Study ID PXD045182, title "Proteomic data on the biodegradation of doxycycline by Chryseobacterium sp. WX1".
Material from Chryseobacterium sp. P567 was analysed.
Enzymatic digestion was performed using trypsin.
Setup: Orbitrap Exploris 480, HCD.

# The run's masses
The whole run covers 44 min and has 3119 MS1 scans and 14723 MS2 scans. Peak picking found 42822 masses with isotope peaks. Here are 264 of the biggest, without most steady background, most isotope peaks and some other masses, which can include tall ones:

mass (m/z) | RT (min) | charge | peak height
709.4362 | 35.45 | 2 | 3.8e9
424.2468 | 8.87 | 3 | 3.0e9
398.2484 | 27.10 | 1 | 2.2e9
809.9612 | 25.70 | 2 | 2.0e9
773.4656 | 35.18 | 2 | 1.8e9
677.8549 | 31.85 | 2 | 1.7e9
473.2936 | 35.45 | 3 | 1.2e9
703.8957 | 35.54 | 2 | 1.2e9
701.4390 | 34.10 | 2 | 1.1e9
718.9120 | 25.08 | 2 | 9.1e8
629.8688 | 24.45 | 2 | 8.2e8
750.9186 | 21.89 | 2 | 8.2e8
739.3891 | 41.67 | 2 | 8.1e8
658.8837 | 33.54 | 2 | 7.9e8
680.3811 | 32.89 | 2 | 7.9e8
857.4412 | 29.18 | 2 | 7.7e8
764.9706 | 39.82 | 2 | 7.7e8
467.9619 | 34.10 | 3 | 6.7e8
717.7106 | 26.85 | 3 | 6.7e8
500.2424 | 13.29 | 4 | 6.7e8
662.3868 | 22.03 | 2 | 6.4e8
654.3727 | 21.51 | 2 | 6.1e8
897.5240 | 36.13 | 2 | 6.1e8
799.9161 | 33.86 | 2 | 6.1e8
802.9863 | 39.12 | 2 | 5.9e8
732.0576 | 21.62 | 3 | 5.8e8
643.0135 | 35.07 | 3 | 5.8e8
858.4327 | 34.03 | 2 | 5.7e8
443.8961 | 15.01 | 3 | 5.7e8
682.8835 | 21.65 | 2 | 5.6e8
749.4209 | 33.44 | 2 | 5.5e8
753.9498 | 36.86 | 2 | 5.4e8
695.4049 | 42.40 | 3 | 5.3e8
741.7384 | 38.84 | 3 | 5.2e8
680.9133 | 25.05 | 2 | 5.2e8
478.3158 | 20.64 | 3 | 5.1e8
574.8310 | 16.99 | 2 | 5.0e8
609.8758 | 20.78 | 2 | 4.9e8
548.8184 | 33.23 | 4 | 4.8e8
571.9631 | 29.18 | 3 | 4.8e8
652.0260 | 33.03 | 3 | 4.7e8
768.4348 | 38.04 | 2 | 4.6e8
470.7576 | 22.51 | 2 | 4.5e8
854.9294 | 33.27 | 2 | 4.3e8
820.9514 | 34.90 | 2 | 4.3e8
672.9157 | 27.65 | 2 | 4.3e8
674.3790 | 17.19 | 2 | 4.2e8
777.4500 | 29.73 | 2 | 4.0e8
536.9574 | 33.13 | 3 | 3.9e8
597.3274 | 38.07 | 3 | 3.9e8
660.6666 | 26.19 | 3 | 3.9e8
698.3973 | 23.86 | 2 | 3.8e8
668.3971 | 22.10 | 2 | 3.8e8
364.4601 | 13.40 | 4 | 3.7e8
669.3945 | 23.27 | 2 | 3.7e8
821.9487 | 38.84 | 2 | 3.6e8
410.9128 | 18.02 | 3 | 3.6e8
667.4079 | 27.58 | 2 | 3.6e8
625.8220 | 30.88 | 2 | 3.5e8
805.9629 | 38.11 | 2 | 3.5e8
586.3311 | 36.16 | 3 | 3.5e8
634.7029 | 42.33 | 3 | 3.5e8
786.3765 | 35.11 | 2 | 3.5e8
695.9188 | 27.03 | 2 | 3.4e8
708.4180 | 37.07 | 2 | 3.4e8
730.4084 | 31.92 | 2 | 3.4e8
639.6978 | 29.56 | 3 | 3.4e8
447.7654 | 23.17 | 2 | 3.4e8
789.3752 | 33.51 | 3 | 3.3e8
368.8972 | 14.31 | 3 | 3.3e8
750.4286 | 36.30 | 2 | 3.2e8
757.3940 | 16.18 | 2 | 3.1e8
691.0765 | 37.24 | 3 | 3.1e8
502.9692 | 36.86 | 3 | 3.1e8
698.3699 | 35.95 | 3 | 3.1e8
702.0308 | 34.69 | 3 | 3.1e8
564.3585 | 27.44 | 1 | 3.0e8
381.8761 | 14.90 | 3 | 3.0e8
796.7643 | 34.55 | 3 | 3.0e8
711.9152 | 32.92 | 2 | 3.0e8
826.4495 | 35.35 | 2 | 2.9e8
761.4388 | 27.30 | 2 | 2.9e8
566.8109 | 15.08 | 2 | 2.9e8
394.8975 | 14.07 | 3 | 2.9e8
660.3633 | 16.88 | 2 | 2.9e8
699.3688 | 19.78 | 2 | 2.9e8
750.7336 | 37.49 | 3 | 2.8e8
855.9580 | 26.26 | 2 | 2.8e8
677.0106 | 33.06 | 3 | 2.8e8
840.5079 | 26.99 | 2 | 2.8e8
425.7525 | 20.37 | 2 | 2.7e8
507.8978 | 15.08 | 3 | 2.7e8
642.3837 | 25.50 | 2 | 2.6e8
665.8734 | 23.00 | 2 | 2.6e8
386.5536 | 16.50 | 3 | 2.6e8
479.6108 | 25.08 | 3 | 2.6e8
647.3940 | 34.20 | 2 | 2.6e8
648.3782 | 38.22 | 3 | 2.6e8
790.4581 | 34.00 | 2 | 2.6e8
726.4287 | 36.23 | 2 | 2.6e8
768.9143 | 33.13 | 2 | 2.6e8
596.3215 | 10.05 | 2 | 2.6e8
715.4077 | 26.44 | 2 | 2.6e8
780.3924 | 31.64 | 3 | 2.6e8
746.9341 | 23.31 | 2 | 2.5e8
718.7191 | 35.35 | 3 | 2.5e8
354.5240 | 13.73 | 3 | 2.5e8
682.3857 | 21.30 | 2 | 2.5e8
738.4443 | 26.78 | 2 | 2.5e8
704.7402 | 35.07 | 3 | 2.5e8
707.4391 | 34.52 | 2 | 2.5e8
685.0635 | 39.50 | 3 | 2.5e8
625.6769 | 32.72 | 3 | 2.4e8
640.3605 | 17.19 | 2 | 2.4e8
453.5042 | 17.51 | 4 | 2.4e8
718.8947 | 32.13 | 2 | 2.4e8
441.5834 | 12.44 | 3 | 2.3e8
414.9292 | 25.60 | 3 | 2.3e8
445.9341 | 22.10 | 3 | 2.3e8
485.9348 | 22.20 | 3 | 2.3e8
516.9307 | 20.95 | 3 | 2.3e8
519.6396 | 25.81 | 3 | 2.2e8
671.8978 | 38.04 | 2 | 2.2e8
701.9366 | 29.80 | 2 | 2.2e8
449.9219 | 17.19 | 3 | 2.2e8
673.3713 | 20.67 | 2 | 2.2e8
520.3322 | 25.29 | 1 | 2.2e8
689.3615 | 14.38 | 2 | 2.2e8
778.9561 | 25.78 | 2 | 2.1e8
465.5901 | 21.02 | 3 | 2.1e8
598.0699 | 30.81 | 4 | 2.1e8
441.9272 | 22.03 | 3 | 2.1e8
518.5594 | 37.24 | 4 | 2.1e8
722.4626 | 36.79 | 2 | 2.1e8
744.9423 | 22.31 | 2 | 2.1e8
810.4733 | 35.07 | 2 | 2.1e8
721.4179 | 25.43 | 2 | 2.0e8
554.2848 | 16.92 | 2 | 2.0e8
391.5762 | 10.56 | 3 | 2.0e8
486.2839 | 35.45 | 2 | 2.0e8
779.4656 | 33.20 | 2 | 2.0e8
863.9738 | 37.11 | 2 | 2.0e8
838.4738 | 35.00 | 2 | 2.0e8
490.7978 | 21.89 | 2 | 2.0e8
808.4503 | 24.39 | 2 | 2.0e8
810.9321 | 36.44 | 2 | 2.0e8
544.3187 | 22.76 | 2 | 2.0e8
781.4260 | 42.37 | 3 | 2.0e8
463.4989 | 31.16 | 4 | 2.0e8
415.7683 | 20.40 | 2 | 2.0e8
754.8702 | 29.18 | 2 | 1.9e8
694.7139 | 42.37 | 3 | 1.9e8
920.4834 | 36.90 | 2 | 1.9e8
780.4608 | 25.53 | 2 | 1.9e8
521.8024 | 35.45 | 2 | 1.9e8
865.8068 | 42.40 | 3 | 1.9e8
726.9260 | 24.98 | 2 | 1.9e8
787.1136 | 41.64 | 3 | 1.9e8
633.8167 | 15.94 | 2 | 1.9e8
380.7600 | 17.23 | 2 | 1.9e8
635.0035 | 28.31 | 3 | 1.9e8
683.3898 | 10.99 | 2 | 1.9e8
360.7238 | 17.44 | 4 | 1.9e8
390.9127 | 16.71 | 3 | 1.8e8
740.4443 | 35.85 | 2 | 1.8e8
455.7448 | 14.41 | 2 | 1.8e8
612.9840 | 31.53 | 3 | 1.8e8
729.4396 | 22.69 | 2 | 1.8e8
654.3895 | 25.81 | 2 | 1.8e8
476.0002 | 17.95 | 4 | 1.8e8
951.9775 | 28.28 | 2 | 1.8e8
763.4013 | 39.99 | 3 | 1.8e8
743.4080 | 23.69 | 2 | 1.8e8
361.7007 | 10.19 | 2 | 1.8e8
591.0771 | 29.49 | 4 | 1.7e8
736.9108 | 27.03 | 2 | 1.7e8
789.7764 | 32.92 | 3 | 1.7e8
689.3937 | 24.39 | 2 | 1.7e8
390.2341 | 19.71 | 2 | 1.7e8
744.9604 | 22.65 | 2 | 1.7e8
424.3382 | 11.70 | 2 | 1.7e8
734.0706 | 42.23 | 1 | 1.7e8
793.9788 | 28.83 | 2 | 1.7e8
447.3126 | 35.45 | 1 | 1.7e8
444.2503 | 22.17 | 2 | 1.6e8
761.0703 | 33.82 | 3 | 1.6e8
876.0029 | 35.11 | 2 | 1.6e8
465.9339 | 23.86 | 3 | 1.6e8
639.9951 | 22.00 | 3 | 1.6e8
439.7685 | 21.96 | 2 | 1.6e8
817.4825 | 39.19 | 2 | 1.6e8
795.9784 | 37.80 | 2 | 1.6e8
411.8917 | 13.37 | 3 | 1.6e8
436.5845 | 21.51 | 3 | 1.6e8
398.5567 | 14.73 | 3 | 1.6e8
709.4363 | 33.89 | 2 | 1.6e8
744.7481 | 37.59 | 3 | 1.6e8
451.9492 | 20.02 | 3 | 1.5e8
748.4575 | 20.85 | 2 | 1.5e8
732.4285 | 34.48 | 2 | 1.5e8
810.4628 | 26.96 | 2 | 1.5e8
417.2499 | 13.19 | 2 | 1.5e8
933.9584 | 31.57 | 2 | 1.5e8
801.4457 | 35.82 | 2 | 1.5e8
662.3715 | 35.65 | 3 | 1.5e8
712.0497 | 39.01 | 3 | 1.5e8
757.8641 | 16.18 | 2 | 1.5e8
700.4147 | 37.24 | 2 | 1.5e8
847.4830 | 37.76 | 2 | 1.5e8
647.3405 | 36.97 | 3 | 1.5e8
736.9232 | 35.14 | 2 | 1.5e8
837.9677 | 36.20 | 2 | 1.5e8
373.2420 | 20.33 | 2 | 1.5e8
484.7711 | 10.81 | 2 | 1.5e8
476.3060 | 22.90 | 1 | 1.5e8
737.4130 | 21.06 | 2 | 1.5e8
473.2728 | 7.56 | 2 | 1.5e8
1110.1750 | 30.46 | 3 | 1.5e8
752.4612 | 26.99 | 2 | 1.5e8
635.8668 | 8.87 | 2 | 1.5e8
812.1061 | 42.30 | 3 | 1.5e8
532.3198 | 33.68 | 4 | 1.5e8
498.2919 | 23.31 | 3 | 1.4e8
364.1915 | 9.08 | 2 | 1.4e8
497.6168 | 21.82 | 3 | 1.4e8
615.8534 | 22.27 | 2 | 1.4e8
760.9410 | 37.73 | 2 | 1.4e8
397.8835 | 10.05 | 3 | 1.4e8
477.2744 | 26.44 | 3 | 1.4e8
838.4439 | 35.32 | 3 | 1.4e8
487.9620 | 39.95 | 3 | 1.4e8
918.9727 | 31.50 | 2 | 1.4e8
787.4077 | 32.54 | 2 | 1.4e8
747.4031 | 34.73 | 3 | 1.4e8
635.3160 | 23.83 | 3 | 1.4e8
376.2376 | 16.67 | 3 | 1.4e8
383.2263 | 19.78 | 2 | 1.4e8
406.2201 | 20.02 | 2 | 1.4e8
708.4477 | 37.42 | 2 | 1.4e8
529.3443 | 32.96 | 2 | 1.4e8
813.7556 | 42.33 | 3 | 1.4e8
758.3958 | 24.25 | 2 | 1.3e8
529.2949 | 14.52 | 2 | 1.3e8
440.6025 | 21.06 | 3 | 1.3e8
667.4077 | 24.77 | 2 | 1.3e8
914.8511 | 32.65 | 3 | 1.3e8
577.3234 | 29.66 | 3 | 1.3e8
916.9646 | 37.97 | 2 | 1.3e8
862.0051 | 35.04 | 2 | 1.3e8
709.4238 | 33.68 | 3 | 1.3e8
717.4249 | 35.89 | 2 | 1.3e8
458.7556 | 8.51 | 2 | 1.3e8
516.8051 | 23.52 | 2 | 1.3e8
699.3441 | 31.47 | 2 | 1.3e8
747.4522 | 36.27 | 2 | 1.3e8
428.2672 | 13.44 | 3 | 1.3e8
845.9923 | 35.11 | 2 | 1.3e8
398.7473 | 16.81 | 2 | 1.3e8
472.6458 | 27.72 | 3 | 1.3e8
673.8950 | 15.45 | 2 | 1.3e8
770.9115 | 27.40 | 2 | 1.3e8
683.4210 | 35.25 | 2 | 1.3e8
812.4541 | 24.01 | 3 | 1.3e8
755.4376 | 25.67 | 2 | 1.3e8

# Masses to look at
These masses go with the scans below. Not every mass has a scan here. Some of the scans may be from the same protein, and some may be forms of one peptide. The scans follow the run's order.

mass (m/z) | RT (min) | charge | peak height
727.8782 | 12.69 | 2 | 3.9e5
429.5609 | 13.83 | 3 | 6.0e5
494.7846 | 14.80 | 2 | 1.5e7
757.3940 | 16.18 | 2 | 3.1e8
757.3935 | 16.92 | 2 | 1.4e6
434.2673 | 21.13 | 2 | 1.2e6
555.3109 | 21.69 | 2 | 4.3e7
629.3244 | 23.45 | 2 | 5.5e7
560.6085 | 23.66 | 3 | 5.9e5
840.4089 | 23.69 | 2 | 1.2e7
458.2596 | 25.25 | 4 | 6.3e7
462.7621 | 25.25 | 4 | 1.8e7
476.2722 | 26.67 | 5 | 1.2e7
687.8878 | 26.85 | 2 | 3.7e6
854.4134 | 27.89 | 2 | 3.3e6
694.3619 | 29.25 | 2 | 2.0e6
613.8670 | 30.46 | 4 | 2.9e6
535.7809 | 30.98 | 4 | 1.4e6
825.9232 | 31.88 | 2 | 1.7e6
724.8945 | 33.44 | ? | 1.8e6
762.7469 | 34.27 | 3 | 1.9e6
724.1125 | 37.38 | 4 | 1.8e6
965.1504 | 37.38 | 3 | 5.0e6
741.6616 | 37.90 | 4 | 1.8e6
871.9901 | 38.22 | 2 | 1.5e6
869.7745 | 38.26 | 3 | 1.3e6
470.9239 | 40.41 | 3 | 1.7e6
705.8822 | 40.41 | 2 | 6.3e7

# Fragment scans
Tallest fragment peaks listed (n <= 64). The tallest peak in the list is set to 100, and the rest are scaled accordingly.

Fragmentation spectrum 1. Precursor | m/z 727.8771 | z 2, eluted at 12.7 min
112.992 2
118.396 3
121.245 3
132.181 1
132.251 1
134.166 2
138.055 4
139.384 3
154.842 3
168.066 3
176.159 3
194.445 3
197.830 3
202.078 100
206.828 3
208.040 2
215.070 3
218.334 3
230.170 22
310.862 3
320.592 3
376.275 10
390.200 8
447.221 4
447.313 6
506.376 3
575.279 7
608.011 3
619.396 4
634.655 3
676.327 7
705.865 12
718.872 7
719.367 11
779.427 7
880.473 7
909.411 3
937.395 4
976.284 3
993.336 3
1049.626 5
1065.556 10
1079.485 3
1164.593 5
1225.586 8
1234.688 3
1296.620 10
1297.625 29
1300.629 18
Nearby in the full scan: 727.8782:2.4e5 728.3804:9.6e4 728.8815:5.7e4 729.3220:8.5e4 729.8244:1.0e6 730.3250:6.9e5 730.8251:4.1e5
Annotation: 376.275 (y1), 447.313 (y2), 619.396 (y4), 779.427 (y5), 880.473 (y6), 1065.556 (y8), 390.200 (b1), 447.221 (b2), 575.279 (b3), 676.327 (b4), 1079.485 (b8), 718.872 (precursor-H2O++), 719.367 (precursor-NH3++), 230.170 (whole tag)
Proposed sequence: [TMT6plex]-C[Carbamidomethyl]GQTC[Carbamidomethyl]TAAK[TMT6plex] - 0.99
Source protein: Aldehyde dehydrogenase family protein (EG352_12460, A0AAD0YX26, Chryseobacterium indologenes)

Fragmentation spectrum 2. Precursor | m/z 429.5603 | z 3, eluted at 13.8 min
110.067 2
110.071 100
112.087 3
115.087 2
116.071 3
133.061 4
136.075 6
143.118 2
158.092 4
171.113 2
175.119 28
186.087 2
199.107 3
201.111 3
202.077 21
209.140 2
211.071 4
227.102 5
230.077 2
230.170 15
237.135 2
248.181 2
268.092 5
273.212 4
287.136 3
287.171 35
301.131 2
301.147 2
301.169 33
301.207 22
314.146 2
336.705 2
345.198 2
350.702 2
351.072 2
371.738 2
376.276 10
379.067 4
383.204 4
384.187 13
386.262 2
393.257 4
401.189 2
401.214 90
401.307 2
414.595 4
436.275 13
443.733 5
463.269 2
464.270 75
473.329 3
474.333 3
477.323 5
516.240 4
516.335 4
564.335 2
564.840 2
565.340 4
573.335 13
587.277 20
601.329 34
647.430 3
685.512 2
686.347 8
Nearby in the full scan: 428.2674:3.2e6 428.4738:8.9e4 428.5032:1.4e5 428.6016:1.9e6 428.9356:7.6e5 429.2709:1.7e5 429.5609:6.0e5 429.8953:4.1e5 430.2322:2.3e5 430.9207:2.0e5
Annotation: 175.119 (y1), 401.214 (y3), 201.111 (y3++), 516.240 (y4), 587.277 (y5), 686.347 (y6), 301.207 (b1), 464.270 (b2), 601.329 (b3), 301.169 (b3++), 350.702 (b4++), 443.733 (b6++), 158.092 (y1-NH3), 287.136 (y2-NH3), 383.204 (y3-H2O), 384.187 (y3-NH3), 273.212 (a1), 436.275 (a2), 573.335 (a3), 143.118 (int VA-CO), 171.113 (int VA), 199.107 (int PE-CO), 209.140 (int HV-CO), 227.102 (int PE), 237.135 (int HV), 301.131 (int YH), 110.071 (immonium H), 112.087 (immonium R-NH3), 136.075 (immonium Y), 230.170 (whole tag)
Proposed sequence: [TMT6plex]-AYHVADPER - 0.99
Source protein: Glucose-1-phosphate thymidylyltransferase (rfbA, A0A411DR41, Chryseobacterium indologenes)

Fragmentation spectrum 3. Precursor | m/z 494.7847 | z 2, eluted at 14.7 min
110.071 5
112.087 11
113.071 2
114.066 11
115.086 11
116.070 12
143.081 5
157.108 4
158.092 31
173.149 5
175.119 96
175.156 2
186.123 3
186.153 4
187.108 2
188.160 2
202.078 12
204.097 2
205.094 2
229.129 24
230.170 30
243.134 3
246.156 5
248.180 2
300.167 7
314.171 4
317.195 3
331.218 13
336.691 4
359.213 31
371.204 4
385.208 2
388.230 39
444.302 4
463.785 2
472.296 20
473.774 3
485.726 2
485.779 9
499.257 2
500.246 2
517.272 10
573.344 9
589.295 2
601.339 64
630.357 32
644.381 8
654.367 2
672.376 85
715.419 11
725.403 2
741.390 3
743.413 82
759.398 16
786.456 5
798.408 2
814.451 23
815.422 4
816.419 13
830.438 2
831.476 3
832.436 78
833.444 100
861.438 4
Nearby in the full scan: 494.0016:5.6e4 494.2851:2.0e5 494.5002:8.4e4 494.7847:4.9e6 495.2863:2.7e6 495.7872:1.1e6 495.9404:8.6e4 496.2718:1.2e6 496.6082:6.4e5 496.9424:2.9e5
Annotation: 175.119 (y1), 246.156 (y2), 317.195 (y3), 388.230 (y4), 517.272 (y5), 630.357 (y6), 359.213 (b1), 472.296 (b2), 601.339 (b3), 672.376 (b4), 743.413 (b5), 814.451 (b6), 157.108 (y1-H2O), 158.092 (y1-NH3), 229.129 (y2-NH3), 300.167 (y3-NH3), 371.204 (y4-NH3), 499.257 (y5-H2O), 500.246 (y5-NH3), 654.367 (b4-H2O), 725.403 (b5-H2O), 331.218 (a1), 444.302 (a2), 573.344 (a3), 644.381 (a4), 715.419 (a5), 786.456 (a6), 485.779 (precursor-H2O++), 115.086 (int AA-CO), 143.081 (int AA), 243.134 (int LE), 314.171 (int LEA), 385.208 (int LEAA), 112.087 (immonium R-NH3), 230.170 (whole tag)
Proposed sequence: [TMT6plex]-ELEAAAR - 0.98
Source protein: MCE family protein (EU348_21815, A0A411DTN3, Chryseobacterium indologenes)

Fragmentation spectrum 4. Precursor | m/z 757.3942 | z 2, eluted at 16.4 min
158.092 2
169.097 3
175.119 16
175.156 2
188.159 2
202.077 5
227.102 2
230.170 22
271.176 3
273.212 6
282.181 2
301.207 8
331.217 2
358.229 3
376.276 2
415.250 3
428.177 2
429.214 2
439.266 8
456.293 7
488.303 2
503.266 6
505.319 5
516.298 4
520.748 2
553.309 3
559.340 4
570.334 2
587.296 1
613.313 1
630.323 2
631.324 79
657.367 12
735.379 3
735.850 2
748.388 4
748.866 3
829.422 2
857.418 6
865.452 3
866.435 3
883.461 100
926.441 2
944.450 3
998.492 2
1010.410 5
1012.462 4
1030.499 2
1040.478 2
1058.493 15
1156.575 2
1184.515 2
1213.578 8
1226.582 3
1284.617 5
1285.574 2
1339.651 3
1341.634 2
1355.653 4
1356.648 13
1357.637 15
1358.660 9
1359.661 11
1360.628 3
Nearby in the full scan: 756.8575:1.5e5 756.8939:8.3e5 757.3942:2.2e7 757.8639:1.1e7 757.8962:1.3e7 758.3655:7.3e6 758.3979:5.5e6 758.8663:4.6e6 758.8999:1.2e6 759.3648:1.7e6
Annotation: 175.119 (y1), 456.293 (y4), 570.334 (y5), 657.367 (y6), 883.461 (y8), 998.492 (y9), 1213.578 (y12), 301.207 (b1), 358.229 (b2), 415.250 (b3), 516.298 (b4), 631.324 (b5), 857.418 (b7), 944.450 (b8), 1058.493 (b9), 1226.582 (b11), 158.092 (y1-NH3), 271.176 (y2-NH3), 439.266 (y4-NH3), 553.309 (y5-NH3), 865.452 (y8-H2O), 866.435 (y8-NH3), 613.313 (b5-H2O), 926.441 (b8-H2O), 1040.478 (b9-H2O), 273.212 (a1), 488.303 (a4), 829.422 (a7), 1030.499 (a9), 748.388 (precursor-H2O++), 169.097 (int PA), 227.102 (int PE), 282.181 (int PAL), 428.177 (int PESN), 230.170 (whole tag)
Proposed sequence: [TMT6plex]-AGGTDPESNPALR - 0.99
Source protein: Probable transcriptional regulatory protein EU348_11985 (EU348_11985, A0A411DNE0, Chryseobacterium indologenes)

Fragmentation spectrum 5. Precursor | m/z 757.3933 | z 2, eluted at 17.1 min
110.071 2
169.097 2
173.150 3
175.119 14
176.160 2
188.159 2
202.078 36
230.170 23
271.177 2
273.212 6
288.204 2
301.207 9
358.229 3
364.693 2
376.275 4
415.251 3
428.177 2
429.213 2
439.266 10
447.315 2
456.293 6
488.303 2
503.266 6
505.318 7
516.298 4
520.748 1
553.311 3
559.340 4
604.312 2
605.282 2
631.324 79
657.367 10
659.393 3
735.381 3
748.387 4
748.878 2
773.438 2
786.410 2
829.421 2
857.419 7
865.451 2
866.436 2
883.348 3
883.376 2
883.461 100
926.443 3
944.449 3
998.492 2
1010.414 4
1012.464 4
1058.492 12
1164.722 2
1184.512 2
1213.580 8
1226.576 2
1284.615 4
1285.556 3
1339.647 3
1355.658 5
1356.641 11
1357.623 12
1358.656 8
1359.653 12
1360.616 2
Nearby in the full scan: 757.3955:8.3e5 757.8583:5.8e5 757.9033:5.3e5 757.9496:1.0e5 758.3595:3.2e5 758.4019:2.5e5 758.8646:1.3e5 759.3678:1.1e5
The same precursor as scan 4. Recurring here: scan 4's b9, b11, y1, y4, y6, y8, y9 and y12.
Annotation: 175.119 (y1), 288.204 (y2), 456.293 (y4), 657.367 (y6), 786.410 (y7), 883.461 (y8), 998.492 (y9), 1213.580 (y12), 301.207 (b1), 358.229 (b2), 415.251 (b3), 516.298 (b4), 631.324 (b5), 857.419 (b7), 944.449 (b8), 1058.492 (b9), 1226.576 (b11), 271.177 (y2-NH3), 439.266 (y4-NH3), 553.311 (y5-NH3), 865.451 (y8-H2O), 866.436 (y8-NH3), 926.443 (b8-H2O), 273.212 (a1), 488.303 (a4), 829.421 (a7), 748.387 (precursor-H2O++), 748.878 (precursor-NH3++), 169.097 (int PA), 428.177 (int PESN), 230.170 (whole tag)
Proposed sequence: [TMT6plex]-AGGTDPESNPALR - 0.99
Source protein: Probable transcriptional regulatory protein EU348_11985 (EU348_11985, A0A411DNE0, Chryseobacterium indologenes)

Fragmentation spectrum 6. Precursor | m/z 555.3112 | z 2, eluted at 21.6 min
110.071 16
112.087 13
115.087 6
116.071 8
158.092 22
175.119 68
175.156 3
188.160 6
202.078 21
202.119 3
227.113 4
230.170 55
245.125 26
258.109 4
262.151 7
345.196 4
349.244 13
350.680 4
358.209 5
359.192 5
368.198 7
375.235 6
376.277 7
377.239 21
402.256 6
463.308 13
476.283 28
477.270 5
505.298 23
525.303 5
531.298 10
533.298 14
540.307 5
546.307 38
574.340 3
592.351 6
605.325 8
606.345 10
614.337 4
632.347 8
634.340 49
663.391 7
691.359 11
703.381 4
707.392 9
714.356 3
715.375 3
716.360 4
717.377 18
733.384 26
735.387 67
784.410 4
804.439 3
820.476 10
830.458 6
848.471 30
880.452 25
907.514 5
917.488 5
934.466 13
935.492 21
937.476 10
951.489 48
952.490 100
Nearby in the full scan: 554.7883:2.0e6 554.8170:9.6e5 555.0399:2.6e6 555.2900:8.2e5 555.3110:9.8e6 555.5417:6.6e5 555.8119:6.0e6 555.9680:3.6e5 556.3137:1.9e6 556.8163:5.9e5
Annotation: 175.119 (y1), 262.151 (y2), 375.235 (y3), 476.283 (y4), 605.325 (y5), 733.384 (y6), 377.239 (b1), 505.298 (b2), 634.340 (b3), 735.387 (b4), 848.471 (b5), 158.092 (y1-NH3), 245.125 (y2-NH3), 358.209 (y3-NH3), 715.375 (y6-H2O), 716.360 (y6-NH3), 717.377 (b4-H2O), 830.458 (b5-H2O), 917.488 (b6-H2O), 349.244 (a1), 606.345 (a3), 707.392 (a4), 820.476 (a5), 546.307 (precursor-H2O++), 258.109 (int QE), 112.087 (immonium R-NH3), 230.170 (whole tag)
Proposed sequence: [TMT6plex]-FQETLSR - 0.99
Source protein: DUF4153 domain-containing protein (EU348_21595, A0A411DTJ6, Chryseobacterium indologenes)

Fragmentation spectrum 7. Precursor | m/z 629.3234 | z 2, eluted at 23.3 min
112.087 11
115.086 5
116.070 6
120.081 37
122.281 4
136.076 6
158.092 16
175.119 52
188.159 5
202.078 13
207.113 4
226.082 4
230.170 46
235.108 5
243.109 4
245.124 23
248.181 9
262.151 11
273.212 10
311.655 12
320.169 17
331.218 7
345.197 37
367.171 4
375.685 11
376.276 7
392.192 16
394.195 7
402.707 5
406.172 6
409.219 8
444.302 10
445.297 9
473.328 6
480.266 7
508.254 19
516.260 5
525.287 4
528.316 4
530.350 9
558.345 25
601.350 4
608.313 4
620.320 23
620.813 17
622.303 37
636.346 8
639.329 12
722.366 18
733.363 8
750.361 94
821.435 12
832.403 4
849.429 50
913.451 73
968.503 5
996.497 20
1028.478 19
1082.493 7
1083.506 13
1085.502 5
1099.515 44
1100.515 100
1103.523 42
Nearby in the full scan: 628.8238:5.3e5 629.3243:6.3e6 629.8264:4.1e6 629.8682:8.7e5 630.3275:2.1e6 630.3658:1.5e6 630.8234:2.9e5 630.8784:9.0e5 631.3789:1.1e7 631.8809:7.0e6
Annotation: 175.119 (y1), 262.151 (y2), 409.219 (y3), 636.346 (y5), 913.451 (y7), 345.197 (b1), 622.303 (b3), 750.361 (b4), 849.429 (b5), 996.497 (b6), 158.092 (y1-NH3), 245.124 (y2-NH3), 392.192 (y3-NH3), 733.363 (y6-NH3), 832.403 (b5-NH3), 480.266 (a2), 722.366 (a4), 821.435 (a5), 968.503 (a6), 620.320 (precursor-H2O++), 620.813 (precursor-NH3++), 207.113 (int FS-CO), 235.108 (int FS), 243.109 (int NQ), 406.172 (int YNQ), 112.087 (immonium R-NH3), 120.081 (immonium F), 136.076 (immonium Y), 230.170 (whole tag)
Proposed sequence: [TMT6plex]-DYNQVFSR - 0.98
Source protein: arginine deiminase (EU348_12100, A0A411DNL4, Chryseobacterium indologenes)

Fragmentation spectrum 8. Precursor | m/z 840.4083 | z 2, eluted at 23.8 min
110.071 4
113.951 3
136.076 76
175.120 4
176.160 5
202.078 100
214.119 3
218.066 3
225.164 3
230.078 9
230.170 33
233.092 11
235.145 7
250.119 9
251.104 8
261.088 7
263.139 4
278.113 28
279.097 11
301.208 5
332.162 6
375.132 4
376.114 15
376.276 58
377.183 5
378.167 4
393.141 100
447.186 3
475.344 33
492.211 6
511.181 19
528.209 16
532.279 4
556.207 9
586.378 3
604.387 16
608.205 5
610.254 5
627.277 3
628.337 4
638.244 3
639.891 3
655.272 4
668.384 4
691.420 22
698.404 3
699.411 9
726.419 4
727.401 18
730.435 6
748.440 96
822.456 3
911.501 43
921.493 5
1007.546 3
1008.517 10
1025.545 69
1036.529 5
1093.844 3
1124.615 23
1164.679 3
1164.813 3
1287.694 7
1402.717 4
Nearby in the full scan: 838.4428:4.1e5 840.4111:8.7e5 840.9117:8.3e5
Annotation: 376.276 (y1), 475.344 (y2), 604.387 (y3), 691.420 (y4), 748.440 (y5), 911.501 (y6), 1025.545 (y7), 1124.615 (y8), 1402.717 (y10), 278.113 (b2), 393.141 (b3), 556.207 (b4), 655.272 (b5), 586.378 (y3-H2O), 730.435 (y5-H2O), 1008.517 (y7-NH3), 261.088 (b2-NH3), 375.132 (b3-H2O), 376.114 (b3-NH3), 638.244 (b5-NH3), 250.119 (a2), 528.209 (a4), 627.277 (a5), 214.119 (int VN), 230.078 (int ND), 235.145 (int YV-CO), 251.104 (int DY-CO), 263.139 (int YV), 279.097 (int DY), 377.183 (int YVN), 378.167 (int DYV), 492.211 (int NDYV), 136.076 (immonium Y), 230.170 (whole tag)
Proposed sequence: YNDYVNYGSEVK[TMT6plex] - 0.99
Source protein: Ribosome-binding ATPase YchF (ychF, A0A411DMJ1, Chryseobacterium indologenes)

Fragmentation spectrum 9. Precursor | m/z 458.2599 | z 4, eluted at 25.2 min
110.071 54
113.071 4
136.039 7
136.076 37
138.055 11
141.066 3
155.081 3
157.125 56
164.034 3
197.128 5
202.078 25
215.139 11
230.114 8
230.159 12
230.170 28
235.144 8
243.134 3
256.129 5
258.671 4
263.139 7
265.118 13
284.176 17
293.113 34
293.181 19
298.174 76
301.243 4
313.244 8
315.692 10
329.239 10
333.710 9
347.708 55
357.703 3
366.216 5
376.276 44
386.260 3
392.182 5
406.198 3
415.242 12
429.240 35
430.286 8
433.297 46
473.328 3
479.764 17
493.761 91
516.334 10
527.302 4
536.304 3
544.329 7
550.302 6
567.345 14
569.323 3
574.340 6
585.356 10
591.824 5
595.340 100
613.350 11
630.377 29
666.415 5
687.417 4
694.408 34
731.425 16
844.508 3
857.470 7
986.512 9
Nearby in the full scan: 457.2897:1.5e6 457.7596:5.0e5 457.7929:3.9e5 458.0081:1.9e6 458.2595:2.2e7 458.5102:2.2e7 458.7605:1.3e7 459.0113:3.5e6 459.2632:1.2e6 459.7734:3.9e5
Annotation: 376.276 (y1), 433.297 (y2), 516.334 (y3), 258.671 (y3++), 630.377 (y4), 315.692 (y4++), 731.425 (y5), 366.216 (y5++), 844.508 (y6), 329.239 (b1), 595.340 (b3), 298.174 (b3++), 694.408 (b4), 347.708 (b4++), 857.470 (b5), 429.240 (b5++), 986.512 (b6), 493.761 (b6++), 550.302 (b7++), 613.350 (y4-NH3), 357.703 (y5-NH3++), 591.824 (b8-H2O++), 301.243 (a1), 430.286 (a2), 567.345 (a3), 666.415 (a4), 113.071 (int T[Dehydrated]G-CO), 141.066 (int T[Dehydrated]G), 197.128 (int IT-H2O), 215.139 (int IT), 235.144 (int VY-CO), 243.134 (int EI), 263.139 (int VY), 265.118 (int YE-CO), 293.113 (int YE), 392.182 (int VYE), 406.198 (int YEI), 110.071 (immonium H), 136.076 (immonium Y), 230.170 (whole tag)
Proposed sequence: [TMT6plex]-VEHVYEITNT[Dehydrated]GK[TMT6plex] - 0.90
Source protein: DUF1573 domain-containing protein (EU348_01980, A0A411DHZ0, Chryseobacterium indologenes)

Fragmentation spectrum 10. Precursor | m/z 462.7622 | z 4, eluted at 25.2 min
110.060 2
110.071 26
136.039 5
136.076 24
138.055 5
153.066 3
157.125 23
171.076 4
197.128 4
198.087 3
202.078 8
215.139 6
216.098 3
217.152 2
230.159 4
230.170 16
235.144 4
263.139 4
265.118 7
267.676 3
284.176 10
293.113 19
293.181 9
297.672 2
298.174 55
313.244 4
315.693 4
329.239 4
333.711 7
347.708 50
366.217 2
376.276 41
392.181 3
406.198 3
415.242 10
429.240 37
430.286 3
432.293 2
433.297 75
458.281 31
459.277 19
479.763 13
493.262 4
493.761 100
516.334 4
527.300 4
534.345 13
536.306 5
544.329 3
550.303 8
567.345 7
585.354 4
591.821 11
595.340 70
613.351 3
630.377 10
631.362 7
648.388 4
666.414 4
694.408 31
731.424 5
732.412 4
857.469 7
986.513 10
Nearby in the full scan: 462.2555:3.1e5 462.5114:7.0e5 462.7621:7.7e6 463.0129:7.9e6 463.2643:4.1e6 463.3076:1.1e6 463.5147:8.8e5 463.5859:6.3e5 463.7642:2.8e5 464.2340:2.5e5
Against scan 9, this peptide measures about 18.01 Da heavier. Shared peaks include scan 9's b4++, b5, b5++, b6, b6++, b7++, y1 and y2. Moved by the same mass, divided by the ion's charge: scan 9's y3 to 534.345, y3++ to 267.676, y4 to 648.388.
Annotation: 376.276 (y1), 433.297 (y2), 217.152 (y2++), 534.345 (y3), 267.676 (y3++), 648.388 (y4), 329.239 (b1), 458.281 (b2), 595.340 (b3), 298.174 (b3++), 694.408 (b4), 347.708 (b4++), 857.469 (b5), 429.240 (b5++), 986.513 (b6), 493.761 (b6++), 550.303 (b7++), 516.334 (y3-H2O), 630.377 (y4-H2O), 631.362 (y4-NH3), 315.693 (y4-H2O++), 731.424 (y5-H2O), 732.412 (y5-NH3), 366.217 (y5-H2O++), 591.821 (b8-H2O++), 430.286 (a2), 567.345 (a3), 666.414 (a4), 197.128 (int IT-H2O), 198.087 (int TN-H2O), 215.139 (int IT), 216.098 (int TN), 235.144 (int VY-CO), 263.139 (int VY), 265.118 (int YE-CO), 293.113 (int YE), 392.181 (int VYE), 406.198 (int YEI), 110.071 (immonium H), 136.076 (immonium Y), 230.170 (whole tag)
Proposed sequence: [TMT6plex]-VEHVYEITNTGK[TMT6plex] - 0.99
Source protein: DUF1573 domain-containing protein (EU348_01980, A0A411DHZ0, Chryseobacterium indologenes)

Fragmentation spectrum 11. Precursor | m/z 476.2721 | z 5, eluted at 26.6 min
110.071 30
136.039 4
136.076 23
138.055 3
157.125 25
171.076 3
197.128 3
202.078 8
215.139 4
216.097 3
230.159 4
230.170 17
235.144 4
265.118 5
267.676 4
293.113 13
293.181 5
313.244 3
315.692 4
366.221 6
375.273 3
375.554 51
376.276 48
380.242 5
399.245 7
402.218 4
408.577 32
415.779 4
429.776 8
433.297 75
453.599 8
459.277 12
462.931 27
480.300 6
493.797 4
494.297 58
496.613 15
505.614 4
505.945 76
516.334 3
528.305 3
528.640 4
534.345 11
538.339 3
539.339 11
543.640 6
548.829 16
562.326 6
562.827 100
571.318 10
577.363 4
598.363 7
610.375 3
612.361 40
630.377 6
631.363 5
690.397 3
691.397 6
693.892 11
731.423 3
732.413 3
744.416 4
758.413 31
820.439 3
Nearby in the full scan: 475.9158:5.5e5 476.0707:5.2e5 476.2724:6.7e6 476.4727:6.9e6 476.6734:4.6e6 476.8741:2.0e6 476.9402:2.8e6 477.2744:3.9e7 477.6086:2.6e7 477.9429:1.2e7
Against scan 10, this peptide measures about 529.30 Da heavier. Recurring here: scan 10's y1, y2, y3 and y3++. Moved by the same mass, divided by the ion's charge: scan 10's b3++ to 562.827 (b6++ here), b4++ to 612.361 (b7++ here), b5++ to 693.892 (b8++ here), b6++ to 758.413 (b9++ here).
Annotation: 376.276 (y1), 433.297 (y2), 534.345 (y3), 267.676 (y3++), 402.218 (b2), 380.242 (b3++), 429.776 (b4++), 494.297 (b5++), 562.827 (b6++), 375.554 (b6+++), 612.361 (b7++), 408.577 (b7+++), 693.892 (b8++), 462.931 (b8+++), 758.413 (b9++), 505.945 (b9+++), 543.640 (b10+++), 516.334 (y3-H2O), 630.377 (y4-H2O), 631.363 (y4-NH3), 315.692 (y4-H2O++), 731.423 (y5-H2O), 732.413 (y5-NH3), 197.128 (int IT-H2O), 215.139 (int IT), 216.097 (int TN), 265.118 (int YE-CO), 293.113 (int YE), 110.071 (immonium H), 136.076 (immonium Y), 230.170 (whole tag)
Proposed sequence: [TMT6plex]-GDK[TMT6plex]VEHVYEITNTGK[TMT6plex] - 0.98
Source protein: DUF1573 domain-containing protein (EU348_01980, A0A411DHZ0, Chryseobacterium indologenes)

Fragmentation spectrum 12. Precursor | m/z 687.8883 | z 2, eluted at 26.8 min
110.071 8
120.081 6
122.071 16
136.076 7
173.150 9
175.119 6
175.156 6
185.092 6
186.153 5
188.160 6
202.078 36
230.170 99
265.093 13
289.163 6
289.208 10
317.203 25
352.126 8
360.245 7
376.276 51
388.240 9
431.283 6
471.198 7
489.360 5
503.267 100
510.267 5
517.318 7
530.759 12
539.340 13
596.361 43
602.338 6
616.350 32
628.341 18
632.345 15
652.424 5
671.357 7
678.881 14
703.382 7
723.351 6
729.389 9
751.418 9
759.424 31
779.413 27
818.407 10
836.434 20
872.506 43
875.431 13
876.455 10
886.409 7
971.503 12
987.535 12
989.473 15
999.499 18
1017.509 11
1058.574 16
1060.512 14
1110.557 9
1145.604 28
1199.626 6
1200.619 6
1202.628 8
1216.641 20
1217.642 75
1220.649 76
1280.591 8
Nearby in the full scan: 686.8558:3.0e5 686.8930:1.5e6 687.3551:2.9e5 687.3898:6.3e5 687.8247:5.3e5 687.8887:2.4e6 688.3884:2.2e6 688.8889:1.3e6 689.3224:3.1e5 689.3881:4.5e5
Annotation: 376.276 (y1), 489.360 (y2), 652.424 (y3), 1058.574 (y7), 317.203 (b1), 723.351 (b5), 886.409 (b6), 999.499 (b7), 289.208 (a1), 971.503 (a7), 678.881 (precursor-H2O++), 136.076 (immonium Y), 230.170 (whole tag)
Proposed sequence: [TMT6plex]-SGYGEYLK[TMT6plex] - 0.90
Source protein: Glucose-1-phosphate thymidylyltransferase (rfbA, A0A411DR41, Chryseobacterium indologenes)

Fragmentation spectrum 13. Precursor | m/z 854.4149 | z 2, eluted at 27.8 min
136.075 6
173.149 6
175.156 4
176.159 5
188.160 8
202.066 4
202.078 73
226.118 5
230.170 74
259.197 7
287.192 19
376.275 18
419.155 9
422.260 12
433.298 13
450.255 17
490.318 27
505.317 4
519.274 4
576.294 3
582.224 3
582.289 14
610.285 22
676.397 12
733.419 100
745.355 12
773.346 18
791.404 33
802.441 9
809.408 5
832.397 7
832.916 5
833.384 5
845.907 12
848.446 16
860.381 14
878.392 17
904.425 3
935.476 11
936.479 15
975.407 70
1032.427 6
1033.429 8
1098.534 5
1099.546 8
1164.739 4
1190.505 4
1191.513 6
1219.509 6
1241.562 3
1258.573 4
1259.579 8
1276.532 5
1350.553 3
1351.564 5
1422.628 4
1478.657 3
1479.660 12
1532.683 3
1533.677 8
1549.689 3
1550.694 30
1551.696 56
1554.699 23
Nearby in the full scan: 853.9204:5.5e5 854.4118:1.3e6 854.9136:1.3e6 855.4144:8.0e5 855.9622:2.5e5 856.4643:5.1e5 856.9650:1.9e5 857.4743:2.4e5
Annotation: 376.275 (y1), 433.298 (y2), 490.318 (y3), 676.397 (y4), 733.419 (y5), 848.446 (y6), 935.476 (y7), 1098.534 (y8), 1258.573 (y9), 287.192 (b1), 450.255 (b2), 610.285 (b3), 773.346 (b4), 860.381 (b5), 975.407 (b6), 1032.427 (b7), 259.197 (a1), 422.260 (a2), 582.289 (a3), 745.355 (a4), 845.907 (precursor-NH3++), 136.075 (immonium Y), 230.170 (whole tag)
Proposed sequence: [TMT6plex]-GYC[Carbamidomethyl]YSN[Deamidated]GWGGK[TMT6plex] - 0.99
Source protein: Glycoside hydrolase family 92 protein (EG352_16035, A0AAD0YY60, Chryseobacterium indologenes)

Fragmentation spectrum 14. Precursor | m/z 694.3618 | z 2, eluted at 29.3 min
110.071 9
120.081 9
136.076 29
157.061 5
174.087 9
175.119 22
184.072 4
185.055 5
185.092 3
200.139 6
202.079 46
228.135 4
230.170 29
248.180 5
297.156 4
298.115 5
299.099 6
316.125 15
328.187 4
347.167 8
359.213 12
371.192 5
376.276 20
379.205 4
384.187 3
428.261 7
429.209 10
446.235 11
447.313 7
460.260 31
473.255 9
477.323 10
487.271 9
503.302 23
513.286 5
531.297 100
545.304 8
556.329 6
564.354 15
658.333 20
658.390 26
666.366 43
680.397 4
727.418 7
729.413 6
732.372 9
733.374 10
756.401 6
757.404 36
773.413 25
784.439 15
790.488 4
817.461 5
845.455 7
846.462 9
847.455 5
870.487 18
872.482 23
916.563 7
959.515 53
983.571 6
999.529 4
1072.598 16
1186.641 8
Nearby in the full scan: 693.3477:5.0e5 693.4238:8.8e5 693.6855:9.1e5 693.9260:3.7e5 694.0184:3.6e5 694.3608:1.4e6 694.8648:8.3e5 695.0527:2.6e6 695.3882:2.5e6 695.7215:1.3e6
Annotation: 175.119 (y1), 347.167 (y3), 446.235 (y4), 545.304 (y5), 658.390 (y6), 773.413 (y7), 872.482 (y8), 959.515 (y9), 1072.598 (y10), 1186.641 (y11), 316.125 (b3), 429.209 (b4), 184.072 (b2-H2O), 185.055 (b2-NH3), 298.115 (b3-H2O), 299.099 (b3-NH3), 174.087 (a2), 328.187 (int VDL), 371.192 (int VVGD)
Proposed sequence: NSNLSVDLVVGDR - 0.99
Source protein: Patatin (EU348_19140, A0A411DS57, Chryseobacterium indologenes)

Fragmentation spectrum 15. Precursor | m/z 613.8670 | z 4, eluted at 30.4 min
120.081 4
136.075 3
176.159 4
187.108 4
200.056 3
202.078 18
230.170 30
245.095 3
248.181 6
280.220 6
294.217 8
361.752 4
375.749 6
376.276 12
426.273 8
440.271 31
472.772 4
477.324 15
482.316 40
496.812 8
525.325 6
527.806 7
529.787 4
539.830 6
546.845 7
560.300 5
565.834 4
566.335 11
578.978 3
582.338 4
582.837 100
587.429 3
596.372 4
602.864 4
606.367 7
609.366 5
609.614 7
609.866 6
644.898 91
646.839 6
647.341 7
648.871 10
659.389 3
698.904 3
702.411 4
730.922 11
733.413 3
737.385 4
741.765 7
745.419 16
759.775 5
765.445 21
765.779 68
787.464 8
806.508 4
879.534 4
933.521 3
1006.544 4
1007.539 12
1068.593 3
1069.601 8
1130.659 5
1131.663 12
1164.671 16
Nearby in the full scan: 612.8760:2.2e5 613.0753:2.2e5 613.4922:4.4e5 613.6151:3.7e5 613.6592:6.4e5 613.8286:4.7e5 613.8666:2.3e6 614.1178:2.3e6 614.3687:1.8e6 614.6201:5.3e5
Annotation: 376.276 (y1), 477.324 (y2), 606.367 (y3), 482.316 (y4++), 539.830 (y5++), 596.372 (y6++), 644.898 (y7++), 702.411 (y8++), 730.922 (y9++), 787.464 (y10++), 933.521 (y12++), 587.429 (b1), 294.217 (b1++), 375.749 (b2++), 879.534 (b3), 440.271 (b3++), 496.812 (b4++), 525.325 (b5++), 1164.671 (b6), 582.837 (b6++), 745.419 (b9++), 659.389 (b11+++), 609.366 (precursor-H2O++++), 609.614 (precursor-NH3++++), 136.075 (immonium Y), 230.170 (whole tag), 609.866 (precursor-NH3++++ isotope)
Proposed sequence: [TMT6plex]-K[TMT6plex]YEIGDPLN[Deamidated]K[TMT6plex]ETK[TMT6plex] - 0.99
Source protein: Aldehyde dehydrogenase family protein (EG352_12460, A0AAD0YX26, Chryseobacterium indologenes)

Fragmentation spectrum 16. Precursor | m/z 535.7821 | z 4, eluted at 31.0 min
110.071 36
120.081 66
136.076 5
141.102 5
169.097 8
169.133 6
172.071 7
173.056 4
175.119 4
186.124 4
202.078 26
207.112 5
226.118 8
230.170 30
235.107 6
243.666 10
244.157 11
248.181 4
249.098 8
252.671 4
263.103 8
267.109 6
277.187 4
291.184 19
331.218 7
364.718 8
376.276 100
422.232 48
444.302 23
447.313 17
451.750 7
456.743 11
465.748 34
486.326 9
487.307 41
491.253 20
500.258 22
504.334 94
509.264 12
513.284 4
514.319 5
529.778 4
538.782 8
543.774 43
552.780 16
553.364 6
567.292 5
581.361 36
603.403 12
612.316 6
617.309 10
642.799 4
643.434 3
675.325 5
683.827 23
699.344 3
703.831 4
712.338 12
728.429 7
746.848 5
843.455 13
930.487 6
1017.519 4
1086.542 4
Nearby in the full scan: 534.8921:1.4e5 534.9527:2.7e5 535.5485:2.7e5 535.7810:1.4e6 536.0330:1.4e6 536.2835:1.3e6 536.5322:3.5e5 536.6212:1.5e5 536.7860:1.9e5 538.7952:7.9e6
Annotation: 376.276 (y1), 504.334 (y2), 252.671 (y2++), 603.403 (y3), 331.218 (b1), 444.302 (b2), 581.361 (b3), 291.184 (b3++), 728.429 (b4), 364.718 (b4++), 843.455 (b5), 422.232 (b5++), 930.487 (b6), 465.748 (b6++), 1017.519 (b7), 509.264 (b7++), 552.780 (b8++), 683.827 (b10++), 712.338 (b11++), 486.326 (y2-H2O), 487.307 (y2-NH3), 244.157 (y2-NH3++), 456.743 (b6-H2O++), 500.258 (b7-H2O++), 1086.542 (b8-H2O), 543.774 (b8-H2O++), 617.309 (b9-H2O++), 553.364 (a3), 172.071 (int GN), 173.056 (int DG), 207.112 (int SF-CO), 235.107 (int SF), 263.103 (int FD), 110.071 (immonium H), 120.081 (immonium F), 230.170 (whole tag)
Proposed sequence: [TMT6plex]-TLHFDSSSFDGNVQK[TMT6plex] - 0.99
Source protein: DUF1573 domain-containing protein (EU348_01980, A0A411DHZ0, Chryseobacterium indologenes)

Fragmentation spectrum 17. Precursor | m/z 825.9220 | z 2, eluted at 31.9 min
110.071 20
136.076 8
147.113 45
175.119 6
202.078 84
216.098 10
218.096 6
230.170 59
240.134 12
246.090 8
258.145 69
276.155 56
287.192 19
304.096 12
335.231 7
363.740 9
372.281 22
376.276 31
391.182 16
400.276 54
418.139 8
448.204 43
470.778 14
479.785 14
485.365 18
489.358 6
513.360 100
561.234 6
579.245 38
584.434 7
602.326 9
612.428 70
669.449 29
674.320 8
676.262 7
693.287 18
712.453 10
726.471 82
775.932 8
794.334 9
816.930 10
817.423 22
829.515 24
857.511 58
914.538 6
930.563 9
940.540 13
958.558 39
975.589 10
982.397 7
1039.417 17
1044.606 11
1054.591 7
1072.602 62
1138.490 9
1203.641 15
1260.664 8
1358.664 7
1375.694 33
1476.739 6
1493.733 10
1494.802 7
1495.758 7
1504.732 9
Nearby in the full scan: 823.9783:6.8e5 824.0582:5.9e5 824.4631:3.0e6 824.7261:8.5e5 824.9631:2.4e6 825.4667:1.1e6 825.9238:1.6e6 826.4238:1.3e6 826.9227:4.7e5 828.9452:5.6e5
Annotation: nothing assigned
Proposed sequence: unidentified

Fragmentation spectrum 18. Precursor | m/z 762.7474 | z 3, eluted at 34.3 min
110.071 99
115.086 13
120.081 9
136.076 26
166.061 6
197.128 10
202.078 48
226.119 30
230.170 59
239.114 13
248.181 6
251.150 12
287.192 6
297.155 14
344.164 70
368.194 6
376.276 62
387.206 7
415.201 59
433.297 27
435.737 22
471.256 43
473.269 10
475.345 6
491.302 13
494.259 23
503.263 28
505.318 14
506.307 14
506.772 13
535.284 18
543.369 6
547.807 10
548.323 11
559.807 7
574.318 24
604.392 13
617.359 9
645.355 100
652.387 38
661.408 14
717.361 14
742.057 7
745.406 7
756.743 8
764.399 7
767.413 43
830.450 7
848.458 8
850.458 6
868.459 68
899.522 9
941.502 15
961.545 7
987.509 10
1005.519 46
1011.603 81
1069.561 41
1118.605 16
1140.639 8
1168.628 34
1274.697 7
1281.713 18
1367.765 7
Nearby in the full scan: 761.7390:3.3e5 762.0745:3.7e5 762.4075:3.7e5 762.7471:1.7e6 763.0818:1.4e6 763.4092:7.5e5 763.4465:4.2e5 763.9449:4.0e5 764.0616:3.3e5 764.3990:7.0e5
Annotation: 376.276 (y1), 505.318 (y2), 652.387 (y3), 767.413 (y4), 868.459 (y5), 1005.519 (y6), 503.263 (y6++), 1118.605 (y7), 559.807 (y7++), 1274.697 (y9), 287.192 (b1), 473.269 (b2), 574.318 (b3), 645.355 (b4), 941.502 (b7), 1069.561 (b9), 1168.628 (b10), 1281.713 (b11), 850.458 (y5-H2O), 987.509 (y6-H2O), 494.259 (y6-H2O++), 764.399 (y12-NH3++), 617.359 (a4), 1140.639 (a10), 756.743 (precursor-H2O+++), 226.119 (int PQ), 239.114 (int HT), 251.150 (int IH), 297.155 (int APQ), 368.194 (int APQA), 110.071 (immonium H), 120.081 (immonium F), 230.170 (whole tag)
Proposed sequence: [TMT6plex]-GWTAPQAAGVIHTDFEK[TMT6plex] - 0.99
Source protein: Ribosome-binding ATPase YchF (ychF, A0A411DMJ1, Chryseobacterium indologenes)

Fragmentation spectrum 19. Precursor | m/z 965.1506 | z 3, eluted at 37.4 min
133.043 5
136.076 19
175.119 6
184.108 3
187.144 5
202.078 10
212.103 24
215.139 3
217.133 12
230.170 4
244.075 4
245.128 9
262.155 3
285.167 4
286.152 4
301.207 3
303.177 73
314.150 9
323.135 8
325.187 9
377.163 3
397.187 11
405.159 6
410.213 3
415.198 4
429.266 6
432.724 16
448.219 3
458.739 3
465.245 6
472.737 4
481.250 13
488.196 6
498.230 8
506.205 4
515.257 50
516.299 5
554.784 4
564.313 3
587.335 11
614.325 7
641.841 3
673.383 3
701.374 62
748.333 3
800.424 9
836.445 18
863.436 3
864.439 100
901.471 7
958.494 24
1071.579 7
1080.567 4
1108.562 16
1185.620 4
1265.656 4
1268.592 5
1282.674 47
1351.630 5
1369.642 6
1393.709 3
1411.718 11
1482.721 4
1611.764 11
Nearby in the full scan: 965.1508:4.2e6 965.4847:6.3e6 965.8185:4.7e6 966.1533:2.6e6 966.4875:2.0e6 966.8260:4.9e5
Annotation: 175.119 (y1), 303.177 (y2), 515.257 (y4), 614.325 (y5), 800.424 (y7), 901.471 (y8), 958.494 (y9), 1071.579 (y10), 1185.620 (y11), 1282.674 (y12), 641.841 (y12++), 1411.718 (y13), 301.207 (b1), 429.266 (b2), 516.299 (b3), 587.335 (b4), 701.374 (b5), 864.439 (b6), 1108.562 (b8), 1268.592 (b9), 1369.642 (b10), 1482.721 (b11), 1611.764 (b12), 285.167 (y2-H2O), 286.152 (y2-NH3), 498.230 (y4-NH3), 1265.656 (y12-NH3), 1393.709 (y13-H2O), 1351.630 (b10-H2O), 673.383 (a5), 836.445 (a6), 1080.567 (a8), 184.108 (int PN-CO), 187.144 (int TI-CO), 212.103 (int PN), 215.139 (int TI), 217.133 (int PF-CO), 245.128 (int PF), 325.187 (int PNL), 405.159 (int PFC[Carbamidomethyl]), 506.205 (int PFC[Carbamidomethyl]T), 748.333 (int PFC[Carbamidomethyl]TIE), 133.043 (immonium C(cam)), 136.076 (immonium Y), 230.170 (whole tag)
Proposed sequence: [TMT6plex]-AQSANYPFC[Carbamidomethyl]TIEPNLGTVSVPDQR - 0.99
Source protein: Ribosome-binding ATPase YchF (ychF, A0A411DMJ1, Chryseobacterium indologenes)

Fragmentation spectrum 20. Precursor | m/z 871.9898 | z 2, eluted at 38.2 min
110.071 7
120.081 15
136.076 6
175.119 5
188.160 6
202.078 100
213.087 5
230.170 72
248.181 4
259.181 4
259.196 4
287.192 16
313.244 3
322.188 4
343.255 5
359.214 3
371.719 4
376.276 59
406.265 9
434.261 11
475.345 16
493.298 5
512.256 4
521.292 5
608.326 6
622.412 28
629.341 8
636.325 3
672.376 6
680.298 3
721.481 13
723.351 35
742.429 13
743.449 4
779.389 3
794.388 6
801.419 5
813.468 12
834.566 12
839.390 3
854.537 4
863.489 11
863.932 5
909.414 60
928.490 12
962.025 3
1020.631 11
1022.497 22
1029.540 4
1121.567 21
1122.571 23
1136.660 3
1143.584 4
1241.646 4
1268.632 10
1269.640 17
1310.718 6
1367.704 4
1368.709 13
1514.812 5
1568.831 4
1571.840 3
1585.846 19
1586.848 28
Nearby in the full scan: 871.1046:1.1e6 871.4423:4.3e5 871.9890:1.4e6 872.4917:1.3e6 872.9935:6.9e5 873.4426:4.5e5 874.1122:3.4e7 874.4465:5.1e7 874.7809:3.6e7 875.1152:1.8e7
Annotation: 376.276 (y1), 475.345 (y2), 622.412 (y3), 721.481 (y4), 834.566 (y5), 1020.631 (y7), 287.192 (b1), 434.261 (b2), 521.292 (b3), 608.326 (b4), 723.351 (b5), 794.388 (b6), 909.414 (b7), 1022.497 (b8), 1121.567 (b9), 1268.632 (b10), 1367.704 (b11), 259.196 (a1), 406.265 (a2), 493.298 (a3), 120.081 (immonium F), 230.170 (whole tag), 1122.571 (b9 isotope)
Proposed sequence: [TMT6plex]-GFSSDADIVFVK[TMT6plex] - 0.99
Source protein: T9SS type A sorting domain-containing protein (EU348_06225, A0A411DKB0, Chryseobacterium indologenes)

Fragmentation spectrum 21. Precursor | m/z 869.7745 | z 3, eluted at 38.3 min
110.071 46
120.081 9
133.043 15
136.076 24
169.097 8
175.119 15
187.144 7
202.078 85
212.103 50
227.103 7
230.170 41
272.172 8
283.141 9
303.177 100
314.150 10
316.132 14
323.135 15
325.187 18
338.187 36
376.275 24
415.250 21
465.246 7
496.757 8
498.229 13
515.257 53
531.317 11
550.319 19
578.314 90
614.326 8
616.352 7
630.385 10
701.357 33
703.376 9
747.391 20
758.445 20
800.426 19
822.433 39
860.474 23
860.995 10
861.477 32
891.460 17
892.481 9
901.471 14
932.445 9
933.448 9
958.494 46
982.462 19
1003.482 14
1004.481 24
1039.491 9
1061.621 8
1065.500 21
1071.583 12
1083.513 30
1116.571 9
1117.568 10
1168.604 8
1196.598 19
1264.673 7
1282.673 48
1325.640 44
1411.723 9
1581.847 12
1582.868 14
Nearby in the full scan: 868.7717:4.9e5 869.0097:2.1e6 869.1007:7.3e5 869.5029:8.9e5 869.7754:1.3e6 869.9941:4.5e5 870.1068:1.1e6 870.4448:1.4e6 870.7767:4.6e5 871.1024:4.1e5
Compared with scan 19, the neutral mass is about 286.13 Da lighter. Recurring here: that scan's y4, y5, y7, y8, y9, y10, y12 and y13. Moved by the same mass: that scan's b5 to 415.250 (b2 here), b6 to 578.314 (b3 here), b8 to 822.433 (b5 here), b9 to 982.462 (b6 here), b10 to 1083.513 (b7 here).
Annotation: 175.119 (y1), 303.177 (y2), 515.257 (y4), 614.326 (y5), 701.357 (y6), 800.426 (y7), 901.471 (y8), 958.494 (y9), 1071.583 (y10), 1282.673 (y12), 1411.723 (y13), 415.250 (b2), 578.314 (b3), 822.433 (b5), 982.462 (b6), 1083.513 (b7), 1196.598 (b8), 1325.640 (b9), 498.229 (y4-NH3), 1168.604 (y11-NH3), 1264.673 (y12-H2O), 1065.500 (b7-H2O), 550.319 (a3), 212.103 (int PN), 227.103 (int EP), 325.187 (int PNL), 120.081 (immonium F), 133.043 (immonium C(cam)), 136.076 (immonium Y), 230.170 (whole tag)
Proposed sequence: [TMT6plex]-ANYPFC[Carbamidomethyl]TIEPNLGTVSVPDQR - 0.99
Source protein: Ribosome-binding ATPase YchF (ychF, A0A411DMJ1, Chryseobacterium indologenes)

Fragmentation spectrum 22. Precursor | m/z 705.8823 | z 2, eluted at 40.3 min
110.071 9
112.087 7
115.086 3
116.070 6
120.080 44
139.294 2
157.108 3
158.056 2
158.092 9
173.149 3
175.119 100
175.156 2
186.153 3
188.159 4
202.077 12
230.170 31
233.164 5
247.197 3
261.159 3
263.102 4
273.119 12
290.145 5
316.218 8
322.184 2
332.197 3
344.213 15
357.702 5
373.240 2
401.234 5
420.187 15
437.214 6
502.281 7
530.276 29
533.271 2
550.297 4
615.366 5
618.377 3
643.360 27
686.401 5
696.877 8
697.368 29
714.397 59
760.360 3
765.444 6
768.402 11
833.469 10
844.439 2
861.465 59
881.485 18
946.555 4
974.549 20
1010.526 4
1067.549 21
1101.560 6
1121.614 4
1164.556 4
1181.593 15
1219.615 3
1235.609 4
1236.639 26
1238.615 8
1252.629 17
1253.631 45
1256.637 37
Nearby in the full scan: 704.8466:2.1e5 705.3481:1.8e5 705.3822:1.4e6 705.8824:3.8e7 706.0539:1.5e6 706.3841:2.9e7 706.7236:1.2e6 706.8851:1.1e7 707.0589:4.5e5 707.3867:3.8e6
Annotation: 175.119 (y1), 290.145 (y2), 437.214 (y3), 550.297 (y4), 697.368 (y5), 768.402 (y6), 881.485 (y7), 1010.526 (y8), 1067.549 (y9), 344.213 (b1), 401.234 (b2), 530.276 (b3), 643.360 (b4), 714.397 (b5), 861.465 (b6), 974.549 (b7), 1121.614 (b8), 1236.639 (b9), 157.108 (y1-H2O), 158.092 (y1-NH3), 273.119 (y2-NH3), 420.187 (y3-NH3), 533.271 (y4-NH3), 844.439 (b6-NH3), 1219.615 (b9-NH3), 316.218 (a1), 373.240 (a2), 502.281 (a3), 615.366 (a4), 686.401 (a5), 833.469 (a6), 946.555 (a7), 696.877 (precursor-H2O++), 233.164 (int FI-CO), 261.159 (int FI), 263.102 (int FD), 332.197 (int LAF), 112.087 (immonium R-NH3), 120.080 (immonium F), 230.170 (whole tag)
Proposed sequence: [TMT6plex]-NGELAFIFDR - 0.99
Source protein: Probable transcriptional regulatory protein EU348_11985 (EU348_11985, A0A411DNE0, Chryseobacterium indologenes)

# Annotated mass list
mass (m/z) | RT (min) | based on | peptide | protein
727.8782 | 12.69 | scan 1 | [TMT6plex]-C[Carbamidomethyl]GQTC[Carbamidomethyl]TAAK[TMT6plex] | Aldehyde dehydrogenase family protein (A0AAD0YX26)
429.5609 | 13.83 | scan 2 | [TMT6plex]-AYHVADPER | rfbA
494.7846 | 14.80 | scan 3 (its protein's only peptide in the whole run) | [TMT6plex]-ELEAAAR | MCE family protein (A0A411DTN3) (rests on one peptide)
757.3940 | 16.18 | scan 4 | [TMT6plex]-AGGTDPESNPALR | Probable transcriptional regulatory protein EU348_11985 (A0A411DNE0)
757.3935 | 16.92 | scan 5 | [TMT6plex]-AGGTDPESNPALR | Probable transcriptional regulatory protein EU348_11985 (A0A411DNE0)
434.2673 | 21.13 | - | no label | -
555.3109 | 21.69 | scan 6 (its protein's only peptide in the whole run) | [TMT6plex]-FQETLSR | DUF4153 domain-containing protein (A0A411DTJ6) (rests on one peptide)
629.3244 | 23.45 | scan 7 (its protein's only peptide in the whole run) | [TMT6plex]-DYNQVFSR | arginine deiminase (A0A411DNL4) (rests on one peptide)
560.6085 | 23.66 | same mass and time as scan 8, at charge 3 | YNDYVNYGSEVK[TMT6plex] | ychF
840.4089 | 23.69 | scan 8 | YNDYVNYGSEVK[TMT6plex] | ychF
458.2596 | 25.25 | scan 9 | [TMT6plex]-VEHVYEITNT[Dehydrated]GK[TMT6plex] | DUF1573 domain-containing protein (A0A411DHZ0)
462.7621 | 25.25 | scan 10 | [TMT6plex]-VEHVYEITNTGK[TMT6plex] | DUF1573 domain-containing protein (A0A411DHZ0)
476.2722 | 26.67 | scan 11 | [TMT6plex]-GDK[TMT6plex]VEHVYEITNTGK[TMT6plex] | DUF1573 domain-containing protein (A0A411DHZ0)
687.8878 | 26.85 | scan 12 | [TMT6plex]-SGYGEYLK[TMT6plex] | rfbA
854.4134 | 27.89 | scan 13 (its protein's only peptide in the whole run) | [TMT6plex]-GYC[Carbamidomethyl]YSN[Deamidated]GWGGK[TMT6plex] | Glycoside hydrolase family 92 protein (A0AAD0YY60) (rests on one peptide)
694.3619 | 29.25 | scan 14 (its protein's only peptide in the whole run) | NSNLSVDLVVGDR | Patatin (A0A411DS57) (rests on one peptide)
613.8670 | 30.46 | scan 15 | [TMT6plex]-K[TMT6plex]YEIGDPLN[Deamidated]K[TMT6plex]ETK[TMT6plex] | Aldehyde dehydrogenase family protein (A0AAD0YX26)
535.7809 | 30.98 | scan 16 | [TMT6plex]-TLHFDSSSFDGNVQK[TMT6plex] | DUF1573 domain-containing protein (A0A411DHZ0)
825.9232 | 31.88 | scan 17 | no label | -
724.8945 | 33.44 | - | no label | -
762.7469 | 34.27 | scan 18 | [TMT6plex]-GWTAPQAAGVIHTDFEK[TMT6plex] | ychF
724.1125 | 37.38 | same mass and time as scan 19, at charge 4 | [TMT6plex]-AQSANYPFC[Carbamidomethyl]TIEPNLGTVSVPDQR | ychF
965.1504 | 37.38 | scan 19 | [TMT6plex]-AQSANYPFC[Carbamidomethyl]TIEPNLGTVSVPDQR | ychF
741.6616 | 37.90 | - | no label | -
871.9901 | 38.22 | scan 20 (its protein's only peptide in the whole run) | [TMT6plex]-GFSSDADIVFVK[TMT6plex] | T9SS type A sorting domain-containing protein (A0A411DKB0) (rests on one peptide)
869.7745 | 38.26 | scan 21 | [TMT6plex]-ANYPFC[Carbamidomethyl]TIEPNLGTVSVPDQR | ychF
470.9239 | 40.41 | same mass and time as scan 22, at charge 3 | [TMT6plex]-NGELAFIFDR | Probable transcriptional regulatory protein EU348_11985 (A0A411DNE0)
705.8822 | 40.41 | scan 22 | [TMT6plex]-NGELAFIFDR | Probable transcriptional regulatory protein EU348_11985 (A0A411DNE0)

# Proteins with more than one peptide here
- Scans 1 and 15: 2 peptides of Aldehyde dehydrogenase family protein (EG352_12460, A0AAD0YX26, Chryseobacterium indologenes). These scans cover residues 237-245 and 267-279 of its 430 residues.
- Scans 2 and 12: 2 peptides of Glucose-1-phosphate thymidylyltransferase (rfbA, A0A411DR41, Chryseobacterium indologenes). These scans cover residues 133-141 and 275-282 of its 287 residues.
- Scans 4, 5 and 22: 2 peptides of Probable transcriptional regulatory protein EU348_11985 (EU348_11985, A0A411DNE0, Chryseobacterium indologenes). These scans cover residues 36-48 and 124-133 of its 246 residues.
- Scans 8, 18, 19 and 21: 4 peptides of Ribosome-binding ATPase YchF (ychF, A0A411DMJ1, Chryseobacterium indologenes). These scans cover residues 25-48, 298-314 and 324-335 of its 363 residues.
- Scans 9, 10, 11 and 16: 3 peptides of DUF1573 domain-containing protein (EU348_01980, A0A411DHZ0, Chryseobacterium indologenes). These scans cover residues 84-98 and 131-145 of its 168 residues.